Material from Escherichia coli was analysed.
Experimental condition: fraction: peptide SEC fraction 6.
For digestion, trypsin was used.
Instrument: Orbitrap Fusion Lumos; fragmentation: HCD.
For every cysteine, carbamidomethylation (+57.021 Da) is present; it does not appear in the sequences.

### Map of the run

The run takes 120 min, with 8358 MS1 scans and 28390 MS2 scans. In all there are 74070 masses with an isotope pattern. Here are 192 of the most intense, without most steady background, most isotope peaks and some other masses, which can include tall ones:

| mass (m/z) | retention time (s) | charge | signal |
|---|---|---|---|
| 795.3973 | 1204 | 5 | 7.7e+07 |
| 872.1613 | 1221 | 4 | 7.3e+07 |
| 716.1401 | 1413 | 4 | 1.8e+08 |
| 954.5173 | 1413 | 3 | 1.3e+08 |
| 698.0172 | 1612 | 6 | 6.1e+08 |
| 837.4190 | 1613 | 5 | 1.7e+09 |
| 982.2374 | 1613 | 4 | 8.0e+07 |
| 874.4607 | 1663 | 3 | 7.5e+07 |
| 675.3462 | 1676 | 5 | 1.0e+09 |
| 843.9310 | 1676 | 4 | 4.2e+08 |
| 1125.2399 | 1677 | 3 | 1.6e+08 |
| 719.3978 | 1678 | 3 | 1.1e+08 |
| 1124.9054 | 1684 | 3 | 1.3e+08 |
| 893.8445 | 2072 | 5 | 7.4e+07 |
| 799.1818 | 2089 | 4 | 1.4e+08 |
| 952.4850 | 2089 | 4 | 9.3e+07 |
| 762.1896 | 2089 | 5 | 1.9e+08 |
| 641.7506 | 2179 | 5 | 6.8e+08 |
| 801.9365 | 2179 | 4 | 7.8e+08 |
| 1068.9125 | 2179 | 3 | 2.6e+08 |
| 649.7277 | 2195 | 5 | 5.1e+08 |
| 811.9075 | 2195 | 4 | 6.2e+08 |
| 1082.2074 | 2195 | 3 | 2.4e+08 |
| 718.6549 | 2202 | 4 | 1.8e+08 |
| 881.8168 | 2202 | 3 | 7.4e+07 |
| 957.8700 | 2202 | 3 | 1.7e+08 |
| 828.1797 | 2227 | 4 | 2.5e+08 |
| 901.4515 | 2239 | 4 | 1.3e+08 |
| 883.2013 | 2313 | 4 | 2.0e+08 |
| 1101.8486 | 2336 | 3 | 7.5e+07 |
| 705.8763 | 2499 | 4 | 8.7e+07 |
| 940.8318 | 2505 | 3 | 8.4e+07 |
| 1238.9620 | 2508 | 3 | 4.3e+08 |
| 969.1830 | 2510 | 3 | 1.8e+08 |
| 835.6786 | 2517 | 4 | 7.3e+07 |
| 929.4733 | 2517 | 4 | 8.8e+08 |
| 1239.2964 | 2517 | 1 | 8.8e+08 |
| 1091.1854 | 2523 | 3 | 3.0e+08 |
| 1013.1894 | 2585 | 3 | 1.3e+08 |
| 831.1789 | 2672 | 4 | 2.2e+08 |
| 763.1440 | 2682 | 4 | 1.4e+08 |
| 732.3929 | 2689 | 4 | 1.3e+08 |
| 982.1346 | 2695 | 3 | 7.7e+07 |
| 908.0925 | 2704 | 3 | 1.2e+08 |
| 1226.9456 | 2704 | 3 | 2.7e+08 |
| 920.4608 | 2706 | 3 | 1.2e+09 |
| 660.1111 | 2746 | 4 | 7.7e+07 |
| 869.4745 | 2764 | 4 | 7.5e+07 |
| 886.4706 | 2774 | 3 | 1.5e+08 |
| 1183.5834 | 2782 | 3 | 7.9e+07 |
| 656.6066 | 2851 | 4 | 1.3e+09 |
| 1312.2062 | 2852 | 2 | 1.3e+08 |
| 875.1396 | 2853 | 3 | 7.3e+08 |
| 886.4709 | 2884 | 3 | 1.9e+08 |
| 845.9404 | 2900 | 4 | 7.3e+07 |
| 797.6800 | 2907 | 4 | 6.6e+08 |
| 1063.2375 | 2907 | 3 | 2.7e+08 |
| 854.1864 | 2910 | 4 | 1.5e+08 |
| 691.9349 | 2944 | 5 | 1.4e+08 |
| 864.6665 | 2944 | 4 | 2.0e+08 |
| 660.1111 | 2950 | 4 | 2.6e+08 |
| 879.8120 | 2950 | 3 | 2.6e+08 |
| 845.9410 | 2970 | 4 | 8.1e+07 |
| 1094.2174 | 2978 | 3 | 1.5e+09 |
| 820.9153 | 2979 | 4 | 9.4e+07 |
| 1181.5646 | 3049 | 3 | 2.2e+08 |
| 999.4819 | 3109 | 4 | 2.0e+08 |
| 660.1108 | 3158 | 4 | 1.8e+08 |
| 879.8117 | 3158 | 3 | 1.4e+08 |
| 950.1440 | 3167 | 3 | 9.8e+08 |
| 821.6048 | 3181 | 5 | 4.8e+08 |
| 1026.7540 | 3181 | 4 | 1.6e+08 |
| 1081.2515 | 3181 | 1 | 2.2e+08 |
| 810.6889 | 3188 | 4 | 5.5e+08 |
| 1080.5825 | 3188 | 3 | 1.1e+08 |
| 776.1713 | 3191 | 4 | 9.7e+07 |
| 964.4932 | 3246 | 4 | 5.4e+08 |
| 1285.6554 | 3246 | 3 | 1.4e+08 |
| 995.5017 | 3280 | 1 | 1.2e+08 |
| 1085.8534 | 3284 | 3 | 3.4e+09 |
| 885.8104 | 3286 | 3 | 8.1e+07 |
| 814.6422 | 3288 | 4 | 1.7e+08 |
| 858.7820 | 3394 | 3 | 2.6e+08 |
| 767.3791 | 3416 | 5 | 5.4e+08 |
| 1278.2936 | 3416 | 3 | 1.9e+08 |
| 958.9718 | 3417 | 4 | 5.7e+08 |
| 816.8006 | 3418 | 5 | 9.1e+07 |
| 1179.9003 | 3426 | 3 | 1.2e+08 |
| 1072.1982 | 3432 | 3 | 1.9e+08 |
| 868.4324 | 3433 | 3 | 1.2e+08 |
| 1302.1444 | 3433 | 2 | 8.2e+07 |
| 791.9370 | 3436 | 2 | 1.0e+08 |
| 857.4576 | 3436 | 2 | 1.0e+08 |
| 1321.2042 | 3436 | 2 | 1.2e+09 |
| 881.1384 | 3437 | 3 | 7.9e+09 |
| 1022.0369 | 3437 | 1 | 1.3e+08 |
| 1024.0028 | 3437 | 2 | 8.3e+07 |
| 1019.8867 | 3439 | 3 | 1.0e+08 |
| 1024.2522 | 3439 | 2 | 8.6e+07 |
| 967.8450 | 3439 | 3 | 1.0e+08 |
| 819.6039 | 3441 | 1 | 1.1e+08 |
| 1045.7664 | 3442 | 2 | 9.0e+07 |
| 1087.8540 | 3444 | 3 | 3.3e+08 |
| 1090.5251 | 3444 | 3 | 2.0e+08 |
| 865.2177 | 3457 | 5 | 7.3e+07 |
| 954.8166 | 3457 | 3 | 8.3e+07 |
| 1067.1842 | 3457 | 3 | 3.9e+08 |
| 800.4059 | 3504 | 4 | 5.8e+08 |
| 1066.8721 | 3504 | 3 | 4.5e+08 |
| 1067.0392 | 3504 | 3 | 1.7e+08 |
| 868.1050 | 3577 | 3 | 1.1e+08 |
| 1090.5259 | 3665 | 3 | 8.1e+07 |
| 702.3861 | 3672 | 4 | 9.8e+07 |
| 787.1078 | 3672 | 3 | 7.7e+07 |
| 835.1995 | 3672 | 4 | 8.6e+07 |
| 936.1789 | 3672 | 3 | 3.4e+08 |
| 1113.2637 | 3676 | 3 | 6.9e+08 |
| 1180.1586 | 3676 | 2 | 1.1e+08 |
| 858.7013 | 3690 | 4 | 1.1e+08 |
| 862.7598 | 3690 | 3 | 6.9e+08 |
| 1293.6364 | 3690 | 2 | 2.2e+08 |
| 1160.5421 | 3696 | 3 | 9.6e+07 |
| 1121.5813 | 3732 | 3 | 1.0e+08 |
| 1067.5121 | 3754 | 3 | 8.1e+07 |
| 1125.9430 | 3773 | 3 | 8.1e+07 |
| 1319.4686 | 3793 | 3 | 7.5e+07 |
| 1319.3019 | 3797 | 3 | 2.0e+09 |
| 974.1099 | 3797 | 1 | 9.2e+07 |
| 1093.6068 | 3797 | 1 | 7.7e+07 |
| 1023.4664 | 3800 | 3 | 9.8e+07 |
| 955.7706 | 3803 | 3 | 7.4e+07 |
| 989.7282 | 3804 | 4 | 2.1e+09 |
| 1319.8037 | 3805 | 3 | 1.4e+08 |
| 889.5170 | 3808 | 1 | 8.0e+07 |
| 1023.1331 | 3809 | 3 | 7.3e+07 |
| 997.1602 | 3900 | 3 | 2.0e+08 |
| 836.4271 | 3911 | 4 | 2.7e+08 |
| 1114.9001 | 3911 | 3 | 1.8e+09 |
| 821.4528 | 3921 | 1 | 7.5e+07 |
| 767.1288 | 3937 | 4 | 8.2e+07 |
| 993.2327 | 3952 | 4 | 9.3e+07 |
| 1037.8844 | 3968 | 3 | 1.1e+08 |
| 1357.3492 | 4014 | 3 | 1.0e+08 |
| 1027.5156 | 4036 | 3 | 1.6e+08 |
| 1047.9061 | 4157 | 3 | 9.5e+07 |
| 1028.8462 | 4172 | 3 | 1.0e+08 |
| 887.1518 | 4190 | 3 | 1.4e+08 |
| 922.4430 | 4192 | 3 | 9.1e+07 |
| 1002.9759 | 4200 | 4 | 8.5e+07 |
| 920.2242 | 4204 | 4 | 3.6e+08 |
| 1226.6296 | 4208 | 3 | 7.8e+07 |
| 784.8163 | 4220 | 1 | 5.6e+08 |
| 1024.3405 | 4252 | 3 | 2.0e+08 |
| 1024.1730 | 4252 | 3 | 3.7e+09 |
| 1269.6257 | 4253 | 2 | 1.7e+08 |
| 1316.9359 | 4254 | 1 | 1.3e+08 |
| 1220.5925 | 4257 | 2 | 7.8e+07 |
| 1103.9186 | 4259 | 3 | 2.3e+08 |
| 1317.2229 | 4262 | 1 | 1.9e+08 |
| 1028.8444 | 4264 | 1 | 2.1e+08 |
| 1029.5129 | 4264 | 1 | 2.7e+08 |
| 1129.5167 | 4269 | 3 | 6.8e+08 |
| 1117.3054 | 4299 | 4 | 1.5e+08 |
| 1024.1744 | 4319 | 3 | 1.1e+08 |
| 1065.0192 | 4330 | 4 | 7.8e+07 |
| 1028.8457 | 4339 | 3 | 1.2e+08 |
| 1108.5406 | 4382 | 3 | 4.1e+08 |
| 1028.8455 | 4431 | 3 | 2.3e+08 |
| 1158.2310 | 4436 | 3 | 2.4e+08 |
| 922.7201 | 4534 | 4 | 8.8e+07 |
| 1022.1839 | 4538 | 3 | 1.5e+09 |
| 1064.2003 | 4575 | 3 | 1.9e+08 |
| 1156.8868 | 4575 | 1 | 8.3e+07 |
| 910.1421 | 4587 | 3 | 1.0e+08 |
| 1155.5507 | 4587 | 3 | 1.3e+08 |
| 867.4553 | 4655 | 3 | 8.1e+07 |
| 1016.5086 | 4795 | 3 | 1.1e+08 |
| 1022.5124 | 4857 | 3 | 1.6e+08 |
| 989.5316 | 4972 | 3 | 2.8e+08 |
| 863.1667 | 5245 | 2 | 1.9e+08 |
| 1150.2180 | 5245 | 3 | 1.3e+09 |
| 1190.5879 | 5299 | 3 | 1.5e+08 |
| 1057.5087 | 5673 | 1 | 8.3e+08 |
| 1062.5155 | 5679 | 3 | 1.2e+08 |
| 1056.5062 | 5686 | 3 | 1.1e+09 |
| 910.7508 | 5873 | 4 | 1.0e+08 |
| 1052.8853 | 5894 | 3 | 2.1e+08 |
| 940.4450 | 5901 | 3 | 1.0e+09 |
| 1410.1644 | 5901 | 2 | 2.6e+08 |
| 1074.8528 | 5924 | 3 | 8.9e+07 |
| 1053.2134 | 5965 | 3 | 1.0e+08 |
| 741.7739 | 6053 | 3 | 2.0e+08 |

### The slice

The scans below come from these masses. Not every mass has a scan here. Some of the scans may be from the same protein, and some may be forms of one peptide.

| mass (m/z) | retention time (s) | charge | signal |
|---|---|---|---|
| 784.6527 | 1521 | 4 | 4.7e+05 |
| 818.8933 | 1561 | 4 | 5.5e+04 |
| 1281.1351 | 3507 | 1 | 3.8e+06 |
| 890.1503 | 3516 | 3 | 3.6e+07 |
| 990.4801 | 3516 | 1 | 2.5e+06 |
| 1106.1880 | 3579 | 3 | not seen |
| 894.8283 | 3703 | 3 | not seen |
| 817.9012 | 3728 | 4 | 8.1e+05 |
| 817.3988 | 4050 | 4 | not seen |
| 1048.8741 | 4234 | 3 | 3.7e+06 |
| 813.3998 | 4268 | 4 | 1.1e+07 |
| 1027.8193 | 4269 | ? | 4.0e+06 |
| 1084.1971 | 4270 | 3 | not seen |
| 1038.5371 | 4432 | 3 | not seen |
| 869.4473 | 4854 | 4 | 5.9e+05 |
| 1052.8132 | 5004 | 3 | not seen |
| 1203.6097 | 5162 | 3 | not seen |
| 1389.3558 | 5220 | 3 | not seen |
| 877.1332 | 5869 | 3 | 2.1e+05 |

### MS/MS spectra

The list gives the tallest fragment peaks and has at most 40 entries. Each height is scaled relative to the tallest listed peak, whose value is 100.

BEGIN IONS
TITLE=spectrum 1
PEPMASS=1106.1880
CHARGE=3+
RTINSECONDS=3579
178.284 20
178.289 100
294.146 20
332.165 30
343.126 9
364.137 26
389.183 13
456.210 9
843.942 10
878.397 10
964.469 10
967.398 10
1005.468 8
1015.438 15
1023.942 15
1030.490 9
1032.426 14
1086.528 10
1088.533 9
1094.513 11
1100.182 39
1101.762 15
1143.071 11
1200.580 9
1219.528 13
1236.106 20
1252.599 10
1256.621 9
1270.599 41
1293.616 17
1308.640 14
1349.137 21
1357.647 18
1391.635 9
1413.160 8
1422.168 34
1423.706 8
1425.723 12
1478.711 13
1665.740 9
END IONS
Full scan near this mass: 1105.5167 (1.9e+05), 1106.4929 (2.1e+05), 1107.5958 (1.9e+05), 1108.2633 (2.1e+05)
Suggested sequence: ESGSIEQDADLIMFIYRDEVYHENSDLK (90%)
Protein: Replicative DNA helicase DnaB (dnaB, Q8X5V3)
Labelled peaks: {"precursor-18^3": 1100.182, "y23^2": 1422.168, "y22-17^2": 1349.137, "y20^2": 1236.106, "y22^2": 1357.647, "y21^2": 1293.616, "y24^2": 1478.711, "y18^2": 1143.071, "y17^2": 1086.528, "y15^2": 964.469, "b5-18": 456.210, "y19^2": 1200.580, "b4-18": 343.126, "y23-18^2": 1413.160, "y8": 1005.468}

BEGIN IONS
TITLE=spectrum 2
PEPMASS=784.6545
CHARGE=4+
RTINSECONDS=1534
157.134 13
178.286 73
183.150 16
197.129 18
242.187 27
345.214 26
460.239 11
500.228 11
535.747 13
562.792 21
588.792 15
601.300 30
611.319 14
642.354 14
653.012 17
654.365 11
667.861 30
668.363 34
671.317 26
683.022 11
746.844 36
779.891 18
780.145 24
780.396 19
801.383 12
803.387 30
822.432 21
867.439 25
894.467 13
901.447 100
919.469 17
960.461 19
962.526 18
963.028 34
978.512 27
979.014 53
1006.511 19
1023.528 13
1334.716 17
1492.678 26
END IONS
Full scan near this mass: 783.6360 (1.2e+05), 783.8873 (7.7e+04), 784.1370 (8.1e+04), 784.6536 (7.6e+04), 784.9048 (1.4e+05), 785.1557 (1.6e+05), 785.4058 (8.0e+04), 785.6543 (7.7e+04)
Suggested sequence: TFAHVDPVKEPIPVIPTCHYMMGGIPTK (90%)
Protein: Succinate dehydrogenase flavoprotein subunit (sdhA, P0AC43)
Labelled peaks: {"y16^2": 901.447, "y13^2": 746.844, "b12^2+i": 668.363, "b12^2": 667.861, "y14^2": 803.387, "y16^3": 601.300, "b9-17": 978.512, "y13": 1492.678, "b6": 671.317, "y3": 345.214, "b8": 867.439, "precursor-18^4": 780.145, "b10^2": 562.792, "y22^3": 822.432, "precursor-17^4": 780.396, "y18^2": 1006.511, "int PV": 197.129, "b12": 1334.716, "b11^2": 611.319}

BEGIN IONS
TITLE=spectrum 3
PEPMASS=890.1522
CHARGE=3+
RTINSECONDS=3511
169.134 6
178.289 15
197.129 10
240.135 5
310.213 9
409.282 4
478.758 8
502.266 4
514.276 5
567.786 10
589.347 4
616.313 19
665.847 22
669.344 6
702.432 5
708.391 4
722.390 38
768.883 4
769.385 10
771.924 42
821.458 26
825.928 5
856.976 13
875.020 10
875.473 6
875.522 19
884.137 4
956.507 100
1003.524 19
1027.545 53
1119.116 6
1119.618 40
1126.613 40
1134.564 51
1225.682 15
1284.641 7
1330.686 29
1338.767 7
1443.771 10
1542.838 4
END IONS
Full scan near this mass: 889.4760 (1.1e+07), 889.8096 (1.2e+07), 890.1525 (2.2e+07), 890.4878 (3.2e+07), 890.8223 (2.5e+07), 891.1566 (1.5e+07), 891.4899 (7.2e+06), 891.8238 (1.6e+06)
Suggested sequence: HGPLALIDADMPVIVVAPNNELLEK (90%)
Protein: Glutamine--fructose-6-phosphate aminotransferase [isomerizing] (glmS, Q8XEG2)
Labelled peaks: {"y8": 956.507, "y9": 1027.545, "b11": 1134.564, "b15^2": 771.924, "y10": 1126.613, "b14^2": 722.390, "b13": 1330.686, "b16^2": 821.458, "b13^2": 665.847, "b12^2": 616.313, "b10": 1003.524, "y11": 1225.682, "b17^2": 856.976, "int PV": 197.129, "b11^2": 567.786, "b14": 1443.771, "int PVI": 310.213, "y8^2": 478.758, "y12": 1338.767, "int PV-28": 169.134, "b7": 702.432, "y9^2": 514.276, "b15": 1542.838, "b10^2": 502.266, "b6": 589.347, "int PVIV": 409.282}

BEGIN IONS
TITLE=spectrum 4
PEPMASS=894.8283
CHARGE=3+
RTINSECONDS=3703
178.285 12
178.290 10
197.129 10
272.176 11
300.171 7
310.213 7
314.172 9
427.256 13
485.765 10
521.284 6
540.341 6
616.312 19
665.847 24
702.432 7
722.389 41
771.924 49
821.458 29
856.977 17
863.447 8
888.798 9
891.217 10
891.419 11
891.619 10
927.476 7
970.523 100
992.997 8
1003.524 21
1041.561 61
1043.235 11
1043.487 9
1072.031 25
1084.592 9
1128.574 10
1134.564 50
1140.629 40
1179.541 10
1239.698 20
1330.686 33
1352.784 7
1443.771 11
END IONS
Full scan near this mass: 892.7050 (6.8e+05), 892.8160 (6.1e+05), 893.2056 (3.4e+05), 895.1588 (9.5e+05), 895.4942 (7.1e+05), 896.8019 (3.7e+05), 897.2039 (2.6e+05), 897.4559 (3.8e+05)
Suggested sequence: HGPLALIDADMPVIVVAPNNE(+14.02)LLEK (20%) / HGPLALIDADMPVIVVAPNNELLE(+14.02)K (20%) / none of these (60%)
Protein: Glutamine--fructose-6-phosphate aminotransferase [isomerizing] (glmS, Q8XEG2), if the peptide is right
Labelled peaks under the best match: {"y8": 970.523, "y9": 1041.561, "b11": 1134.564, "b15^2": 771.924, "b14^2": 722.389, "y10": 1140.629, "b13": 1330.686, "b16^2": 821.458, "b13^2": 665.847, "b10": 1003.524, "y11": 1239.698, "b12^2": 616.312, "b17^2": 856.977, "b14": 1443.771, "int PV": 197.129, "y8^2": 485.765, "int PVI": 310.213, "y12": 1352.784, "b7": 702.432, "y9^2": 521.284}

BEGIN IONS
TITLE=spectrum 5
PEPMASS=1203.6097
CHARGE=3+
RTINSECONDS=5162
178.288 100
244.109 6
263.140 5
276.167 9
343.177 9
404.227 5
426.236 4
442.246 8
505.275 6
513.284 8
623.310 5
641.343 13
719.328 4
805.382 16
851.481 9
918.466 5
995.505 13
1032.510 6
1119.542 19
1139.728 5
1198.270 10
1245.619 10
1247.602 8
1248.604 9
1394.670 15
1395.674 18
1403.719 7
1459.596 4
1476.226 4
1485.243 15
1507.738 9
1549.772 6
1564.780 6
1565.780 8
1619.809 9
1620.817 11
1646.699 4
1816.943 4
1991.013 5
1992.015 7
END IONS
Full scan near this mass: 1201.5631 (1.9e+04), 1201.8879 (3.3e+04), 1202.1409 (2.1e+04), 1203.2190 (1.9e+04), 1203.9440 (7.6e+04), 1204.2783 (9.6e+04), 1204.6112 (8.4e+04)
Suggested sequence: GWVVAQPITYEDFLPVSAAGIFQSNLGNETQTR (99%)
Protein: 2-oxoadipate dioxygenase/decarboxylase (ydcJ, P76097)
Labelled peaks: {"y10": 1119.542, "y12+i": 1395.674, "y7": 805.382, "y12": 1394.670, "b6": 641.343, "y19^2": 995.505, "b14+i": 1620.817, "b3": 343.177, "y11+i": 1248.604, "y2": 276.167, "b14": 1619.809, "b8": 851.481, "y14+i": 1565.780, "y11": 1247.602, "b5": 513.284, "b4": 442.246, "y14": 1564.780, "y4": 505.275, "y9": 1032.510, "b2": 244.109, "y3": 404.227, "y8": 918.466, "int PITYED": 719.328, "int PVSAA": 426.236, "y27-17^2": 1476.226}

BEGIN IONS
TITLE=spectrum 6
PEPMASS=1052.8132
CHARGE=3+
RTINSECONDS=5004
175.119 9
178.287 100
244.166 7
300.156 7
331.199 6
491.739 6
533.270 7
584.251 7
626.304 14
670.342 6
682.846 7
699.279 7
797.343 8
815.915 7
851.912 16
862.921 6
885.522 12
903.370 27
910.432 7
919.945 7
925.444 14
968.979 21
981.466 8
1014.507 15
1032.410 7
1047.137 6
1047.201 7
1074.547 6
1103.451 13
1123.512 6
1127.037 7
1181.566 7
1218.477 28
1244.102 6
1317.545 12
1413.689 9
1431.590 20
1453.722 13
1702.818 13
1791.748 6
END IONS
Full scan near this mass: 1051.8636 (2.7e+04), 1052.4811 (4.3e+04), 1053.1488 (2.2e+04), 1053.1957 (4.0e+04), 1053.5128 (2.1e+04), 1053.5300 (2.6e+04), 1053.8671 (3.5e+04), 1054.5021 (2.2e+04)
Suggested sequence: HDGTISADIAAQALDMLNVDAEGFDYMDR as its M+2 isotope (99%)
Protein: Holliday junction branch migration complex subunit RuvB (ruvB, P0A813)
Labelled peaks: {"y10": 1218.477, "y7": 903.370, "b19^2": 968.979, "y12": 1431.590, "b13^2": 626.304, "y9": 1103.451, "y11": 1317.545, "y1": 175.119, "b10": 981.466, "b8": 797.343, "int ADI": 300.156, "y5": 699.279, "b9": 910.432, "y4": 584.251, "y8": 1032.410, "b14^2": 682.846}

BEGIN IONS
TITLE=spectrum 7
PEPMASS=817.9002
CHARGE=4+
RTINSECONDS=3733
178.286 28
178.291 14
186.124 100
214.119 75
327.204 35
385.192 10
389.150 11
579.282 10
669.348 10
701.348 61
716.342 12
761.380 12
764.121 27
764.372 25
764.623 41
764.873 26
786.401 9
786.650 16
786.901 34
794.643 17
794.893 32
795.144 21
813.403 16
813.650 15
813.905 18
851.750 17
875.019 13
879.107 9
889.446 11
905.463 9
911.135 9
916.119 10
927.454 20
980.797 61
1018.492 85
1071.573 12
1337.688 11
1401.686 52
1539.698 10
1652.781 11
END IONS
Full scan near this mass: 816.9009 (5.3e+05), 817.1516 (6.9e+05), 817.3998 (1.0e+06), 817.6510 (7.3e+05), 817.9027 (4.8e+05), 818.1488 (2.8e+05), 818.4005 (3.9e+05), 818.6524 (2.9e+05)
Suggested sequence: NVICDIDGVLMHDNVAVPGAAEFLHGIM(+15.99)DK as its M+2 isotope (55%) / none of these (45%)
Protein: Ribonucleotide monophosphatase NagD (nagD, P0AF25), if the peptide is right
Labelled peaks: {"a2": 186.124, "y28^3": 1018.492, "b2": 214.119, "y27^3": 980.797, "y13^2": 701.348, "y13": 1401.686, "y28^4+2i": 764.623, "b3": 327.204, "y15^2+i": 786.901, "y28^4": 764.121, "y28^4+3i": 764.873, "y28^4+i": 764.372, "y26^3": 927.454, "y6": 716.342, "int ICD": 389.150, "y13-64": 1337.688, "y13-64^2": 669.348, "y5": 579.282, "y15^2": 786.401}

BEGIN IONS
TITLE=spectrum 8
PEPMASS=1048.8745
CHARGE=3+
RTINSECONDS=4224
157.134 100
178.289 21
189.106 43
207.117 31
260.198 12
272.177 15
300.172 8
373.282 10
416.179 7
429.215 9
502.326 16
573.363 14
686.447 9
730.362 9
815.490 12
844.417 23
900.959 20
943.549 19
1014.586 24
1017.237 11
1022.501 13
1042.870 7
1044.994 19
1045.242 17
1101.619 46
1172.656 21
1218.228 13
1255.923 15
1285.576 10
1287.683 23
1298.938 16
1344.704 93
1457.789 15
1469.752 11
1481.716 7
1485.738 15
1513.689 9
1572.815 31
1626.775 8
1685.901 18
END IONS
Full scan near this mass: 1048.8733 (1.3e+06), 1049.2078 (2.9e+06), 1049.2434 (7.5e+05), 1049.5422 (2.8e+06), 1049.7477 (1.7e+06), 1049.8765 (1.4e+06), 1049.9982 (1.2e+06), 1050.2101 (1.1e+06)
Suggested sequence: no reliable match

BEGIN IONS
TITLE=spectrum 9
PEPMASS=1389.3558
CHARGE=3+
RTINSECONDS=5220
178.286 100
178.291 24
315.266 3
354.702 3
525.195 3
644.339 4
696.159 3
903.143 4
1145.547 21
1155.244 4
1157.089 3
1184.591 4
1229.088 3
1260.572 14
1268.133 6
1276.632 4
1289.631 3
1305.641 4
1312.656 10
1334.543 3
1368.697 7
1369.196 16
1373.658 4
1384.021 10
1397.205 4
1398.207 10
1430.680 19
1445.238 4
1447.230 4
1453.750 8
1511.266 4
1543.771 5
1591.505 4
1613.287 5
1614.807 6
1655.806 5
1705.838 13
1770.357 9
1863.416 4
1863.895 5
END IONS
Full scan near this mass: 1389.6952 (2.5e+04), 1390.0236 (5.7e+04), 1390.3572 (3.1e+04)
Suggested sequence: ILNTWEVSSDEVLASQEVHDISVAIGIDPDSDDLSQLR (60%) / none of these (40%)
Protein: DNA topoisomerase 4 subunit B (parE, P20083), if the peptide is right
Labelled peaks: {"b10": 1145.547, "y13": 1430.680, "b25^2+i": 1369.196, "y11": 1260.572, "b27^2": 1453.750, "b25^2": 1368.697, "y15": 1614.807, "b23-17^2": 1268.133, "y31^2": 1655.806, "y14": 1543.771, "b26^2": 1397.205, "b12": 1373.658, "b28^2": 1511.266, "b23^2": 1276.632, "b27-17^2": 1445.238}

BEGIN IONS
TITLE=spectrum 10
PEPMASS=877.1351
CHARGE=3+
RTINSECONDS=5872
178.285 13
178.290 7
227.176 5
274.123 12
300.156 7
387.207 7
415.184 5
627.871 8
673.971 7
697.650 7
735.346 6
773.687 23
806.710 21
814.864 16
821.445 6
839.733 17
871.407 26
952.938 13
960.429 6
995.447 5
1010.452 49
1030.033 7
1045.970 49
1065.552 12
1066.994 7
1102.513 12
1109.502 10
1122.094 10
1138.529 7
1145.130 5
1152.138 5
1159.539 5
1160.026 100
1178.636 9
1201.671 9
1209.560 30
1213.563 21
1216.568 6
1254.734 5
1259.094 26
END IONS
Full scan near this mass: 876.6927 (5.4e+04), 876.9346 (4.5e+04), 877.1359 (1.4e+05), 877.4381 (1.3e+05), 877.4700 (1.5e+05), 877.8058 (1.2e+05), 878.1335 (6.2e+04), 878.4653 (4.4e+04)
Suggested sequence: ICILADADSDGLHIATLLCALFVK (60%) / none of these (40%)
Protein: DNA topoisomerase 4 subunit B (parE, P20083), if the peptide is right
Labelled peaks: {"b2": 274.123, "y20^2": 1065.552, "y21^2": 1122.094, "y22^2": 1178.636, "y19^2": 1030.033, "b3": 387.207}

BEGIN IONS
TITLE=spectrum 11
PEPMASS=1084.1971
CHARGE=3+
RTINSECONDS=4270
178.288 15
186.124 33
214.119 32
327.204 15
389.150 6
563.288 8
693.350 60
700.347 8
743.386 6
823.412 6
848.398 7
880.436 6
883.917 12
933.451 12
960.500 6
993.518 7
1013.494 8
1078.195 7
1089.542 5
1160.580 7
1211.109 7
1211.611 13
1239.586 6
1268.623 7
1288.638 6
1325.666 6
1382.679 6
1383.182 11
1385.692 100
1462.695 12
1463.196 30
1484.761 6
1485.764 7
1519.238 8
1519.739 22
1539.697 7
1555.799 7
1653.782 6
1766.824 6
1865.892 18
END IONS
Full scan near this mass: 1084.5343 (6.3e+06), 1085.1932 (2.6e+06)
Suggested sequence: NVICDIDGVLMHDNVAVPGAAEFLHGIMDK (90%)
Protein: Ribonucleotide monophosphatase NagD (nagD, P0AF25)
Labelled peaks: {"y13": 1385.692, "y13^2": 693.350, "a2": 186.124, "b2": 214.119, "y27^2+i": 1463.196, "y28^2+i": 1519.739, "b17": 1865.892, "b3": 327.204, "y23^2+i": 1211.611, "b16^2": 883.917, "b17^2": 933.451, "y27^2": 1462.695, "y26^2+i": 1383.182, "y28^2": 1519.238, "y6": 700.347, "y5": 563.288, "precursor-18^3": 1078.195, "b15^2": 848.398, "y23^2": 1211.109, "y15": 1555.799, "y10": 1160.580, "y24^2": 1268.623, "y14+i": 1485.764, "y14": 1484.761, "b16": 1766.824, "y8": 960.500, "y26^2": 1382.679, "int ICD": 389.150, "y12": 1288.638, "y9": 1089.542}

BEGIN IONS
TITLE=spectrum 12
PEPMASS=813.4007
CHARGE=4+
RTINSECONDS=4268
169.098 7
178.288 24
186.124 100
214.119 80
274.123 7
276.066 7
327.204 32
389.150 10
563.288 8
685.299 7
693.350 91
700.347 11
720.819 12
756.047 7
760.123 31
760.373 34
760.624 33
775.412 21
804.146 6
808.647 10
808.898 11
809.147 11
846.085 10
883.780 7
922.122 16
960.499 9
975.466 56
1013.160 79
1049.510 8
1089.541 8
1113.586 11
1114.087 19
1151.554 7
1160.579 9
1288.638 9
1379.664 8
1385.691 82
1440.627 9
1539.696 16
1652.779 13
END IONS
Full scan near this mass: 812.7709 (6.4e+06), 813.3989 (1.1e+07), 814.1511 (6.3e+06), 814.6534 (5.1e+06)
Same neutral mass as scan 11, in a different charge state and at about the same time. Shared peaks include that scan's y5, y6, y8, y9, y10, y12, y13 and y13^2.
Suggested sequence: NVICDIDGVLMHDNVAVPGAAEFLHGIMDK (90%)
Protein: Ribonucleotide monophosphatase NagD (nagD, P0AF25)
Labelled peaks: {"a2": 186.124, "y13^2": 693.350, "y13": 1385.691, "b2": 214.119, "y28^3": 1013.160, "y27^3": 975.466, "y28^4+i": 760.373, "y28^4+2i": 760.624, "b3": 327.204, "y28^4": 760.123, "y26^3": 922.122, "precursor-18^4": 808.898, "precursor-17^4": 809.147, "y6": 700.347, "y24^3": 846.085, "int ICD": 389.150, "y8": 960.499, "y12": 1288.638, "y10": 1160.579, "y9": 1089.541, "y5": 563.288, "y25^3": 883.780, "int IC": 274.123, "int CD": 276.066}

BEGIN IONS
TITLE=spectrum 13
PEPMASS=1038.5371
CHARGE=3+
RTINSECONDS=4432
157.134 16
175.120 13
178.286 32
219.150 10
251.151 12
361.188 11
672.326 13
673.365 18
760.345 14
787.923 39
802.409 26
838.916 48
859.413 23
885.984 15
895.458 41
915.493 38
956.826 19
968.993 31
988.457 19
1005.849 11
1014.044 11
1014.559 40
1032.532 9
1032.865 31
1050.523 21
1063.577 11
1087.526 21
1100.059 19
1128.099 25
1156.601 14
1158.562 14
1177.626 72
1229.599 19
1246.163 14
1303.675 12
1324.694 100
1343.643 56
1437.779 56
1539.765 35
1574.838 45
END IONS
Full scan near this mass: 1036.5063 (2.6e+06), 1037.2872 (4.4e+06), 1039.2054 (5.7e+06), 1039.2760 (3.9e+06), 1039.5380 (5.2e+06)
Suggested sequence: VFNFDHVEVAANPVHLFYVLEQQIER (99%)
Protein: Serine/threonine kinase YeaG (yeaG, P0ACY5)
Labelled peaks: {"y10": 1324.694, "y9": 1177.626, "y11": 1437.779, "b12": 1343.643, "b15^2": 838.916, "y12": 1574.838, "b16^2": 895.458, "y8": 1014.559, "y12^2": 787.923, "y7": 915.493, "b14": 1539.765, "precursor-17^3": 1032.865, "b17^2": 968.993, "y6": 802.409, "y19^2": 1128.099, "b7": 859.413, "b18^2": 1050.523, "b9": 1087.526, "b19^2": 1100.059, "b11": 1229.599, "b8": 988.457, "y5": 673.365, "y14^2": 885.984, "y21^2": 1246.163, "b6": 760.345, "b20^2": 1156.601, "b10": 1158.562, "b12^2": 672.326, "y1": 175.120, "int HL": 251.151, "y22^2": 1303.675, "b3": 361.188, "y17^2": 1014.044, "y18^2": 1063.577, "a2": 219.150, "precursor-18^3": 1032.532}

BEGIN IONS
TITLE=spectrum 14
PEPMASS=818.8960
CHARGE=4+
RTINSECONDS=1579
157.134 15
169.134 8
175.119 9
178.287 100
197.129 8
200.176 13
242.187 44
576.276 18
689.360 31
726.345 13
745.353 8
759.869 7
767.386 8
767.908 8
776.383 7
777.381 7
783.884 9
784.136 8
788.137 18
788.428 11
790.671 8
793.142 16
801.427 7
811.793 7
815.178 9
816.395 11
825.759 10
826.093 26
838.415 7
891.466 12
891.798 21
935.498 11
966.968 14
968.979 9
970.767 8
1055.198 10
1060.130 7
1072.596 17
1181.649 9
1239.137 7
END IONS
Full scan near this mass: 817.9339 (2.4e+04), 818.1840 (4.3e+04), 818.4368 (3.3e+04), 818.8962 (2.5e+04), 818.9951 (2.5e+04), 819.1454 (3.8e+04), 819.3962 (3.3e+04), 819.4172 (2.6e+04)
Suggested sequence: none found

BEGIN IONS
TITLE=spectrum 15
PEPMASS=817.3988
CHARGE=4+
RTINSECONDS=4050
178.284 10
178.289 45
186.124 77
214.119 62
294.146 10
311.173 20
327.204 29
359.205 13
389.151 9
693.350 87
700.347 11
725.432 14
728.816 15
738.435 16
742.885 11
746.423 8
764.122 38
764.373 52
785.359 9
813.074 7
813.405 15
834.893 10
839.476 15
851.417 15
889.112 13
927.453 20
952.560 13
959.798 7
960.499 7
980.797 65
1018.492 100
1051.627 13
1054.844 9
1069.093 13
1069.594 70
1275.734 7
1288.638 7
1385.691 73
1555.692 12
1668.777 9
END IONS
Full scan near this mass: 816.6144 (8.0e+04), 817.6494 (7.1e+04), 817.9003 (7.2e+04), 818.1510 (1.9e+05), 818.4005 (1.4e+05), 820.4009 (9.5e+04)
Relative to scan 12, the neutral mass is about 15.99 Da heavier. Recurring here: that scan's b2, b3, y6, y8, y12, y13 and y13^2. Shifted by that mass, divided by the ion's charge: that scan's y24^3 to 851.417, y25^3 to 889.112, y26^3 to 927.453, y27^3 to 980.797, y28^4 to 764.122.
Suggested sequence: NVICDIDGVLM(+15.99)HDNVAVPGAAEFLHGIMDK (90%)
Protein: Ribonucleotide monophosphatase NagD (nagD, P0AF25)
Labelled peaks: {"b19^2": 1018.492, "y13^2": 693.350, "a2": 186.124, "y13": 1385.691, "y27^3": 980.797, "b2": 214.119, "y28^4+i": 764.373, "y28^4": 764.122, "b3": 327.204, "y26^3": 927.453, "y24^3": 851.417, "y23^3+i": 813.405, "y25^3": 889.112, "y6": 700.347, "y14^2": 742.885, "int ICD": 389.151, "y8": 960.499, "y23^3": 813.074, "y12": 1288.638}

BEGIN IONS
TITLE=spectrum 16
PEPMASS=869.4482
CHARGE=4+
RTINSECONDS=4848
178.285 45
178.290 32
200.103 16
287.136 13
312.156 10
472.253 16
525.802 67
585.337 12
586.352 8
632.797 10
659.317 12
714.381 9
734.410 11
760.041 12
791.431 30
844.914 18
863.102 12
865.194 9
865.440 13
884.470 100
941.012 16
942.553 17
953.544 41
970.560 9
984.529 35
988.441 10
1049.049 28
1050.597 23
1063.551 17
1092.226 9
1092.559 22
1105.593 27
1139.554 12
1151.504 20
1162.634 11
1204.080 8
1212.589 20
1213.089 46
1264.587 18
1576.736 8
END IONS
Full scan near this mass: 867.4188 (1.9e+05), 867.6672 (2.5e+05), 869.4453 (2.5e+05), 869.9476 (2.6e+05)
Suggested sequence: unknown

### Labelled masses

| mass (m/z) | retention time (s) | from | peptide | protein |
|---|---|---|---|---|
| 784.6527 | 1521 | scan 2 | TFAHVDPVKEPIPVIPTCHYMMGGIPTK | sdhA |
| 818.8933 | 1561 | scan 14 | unknown | - |
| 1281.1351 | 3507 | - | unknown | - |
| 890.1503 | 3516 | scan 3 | HGPLALIDADMPVIVVAPNNELLEK | glmS |
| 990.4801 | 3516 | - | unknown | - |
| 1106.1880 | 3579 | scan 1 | ESGSIEQDADLIMFIYRDEVYHENSDLK | dnaB |
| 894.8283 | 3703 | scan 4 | HGPLALIDADMPVIVVAPNNE(+14.02)LLEK (only a guess) | glmS, if the peptide is right |
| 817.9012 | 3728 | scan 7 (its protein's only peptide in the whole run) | NVICDIDGVLMHDNVAVPGAAEFLHGIM(+15.99)DK as its M+2 isotope (uncertain) | nagD, if the peptide is right (rests on one peptide) |
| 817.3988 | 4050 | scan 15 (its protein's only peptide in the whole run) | NVICDIDGVLM(+15.99)HDNVAVPGAAEFLHGIMDK | nagD (rests on one peptide) |
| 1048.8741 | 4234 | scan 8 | unknown | - |
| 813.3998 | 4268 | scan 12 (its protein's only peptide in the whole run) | NVICDIDGVLMHDNVAVPGAAEFLHGIMDK | nagD (rests on one peptide) |
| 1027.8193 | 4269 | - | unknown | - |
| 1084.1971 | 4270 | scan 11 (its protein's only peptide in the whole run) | NVICDIDGVLMHDNVAVPGAAEFLHGIMDK | nagD (rests on one peptide) |
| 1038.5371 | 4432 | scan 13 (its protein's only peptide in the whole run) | VFNFDHVEVAANPVHLFYVLEQQIER | yeaG (rests on one peptide) |
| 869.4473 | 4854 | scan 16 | unknown | - |
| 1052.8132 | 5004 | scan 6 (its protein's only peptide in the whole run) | HDGTISADIAAQALDMLNVDAEGFDYMDR as its M+2 isotope | ruvB (rests on one peptide) |
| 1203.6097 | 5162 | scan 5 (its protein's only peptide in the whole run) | GWVVAQPITYEDFLPVSAAGIFQSNLGNETQTR | ydcJ (rests on one peptide) |
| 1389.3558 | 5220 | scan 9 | ILNTWEVSSDEVLASQEVHDISVAIGIDPDSDDLSQLR (uncertain) | parE, if the peptide is right |
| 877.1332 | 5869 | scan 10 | ICILADADSDGLHIATLLCALFVK (uncertain) | parE, if the peptide is right |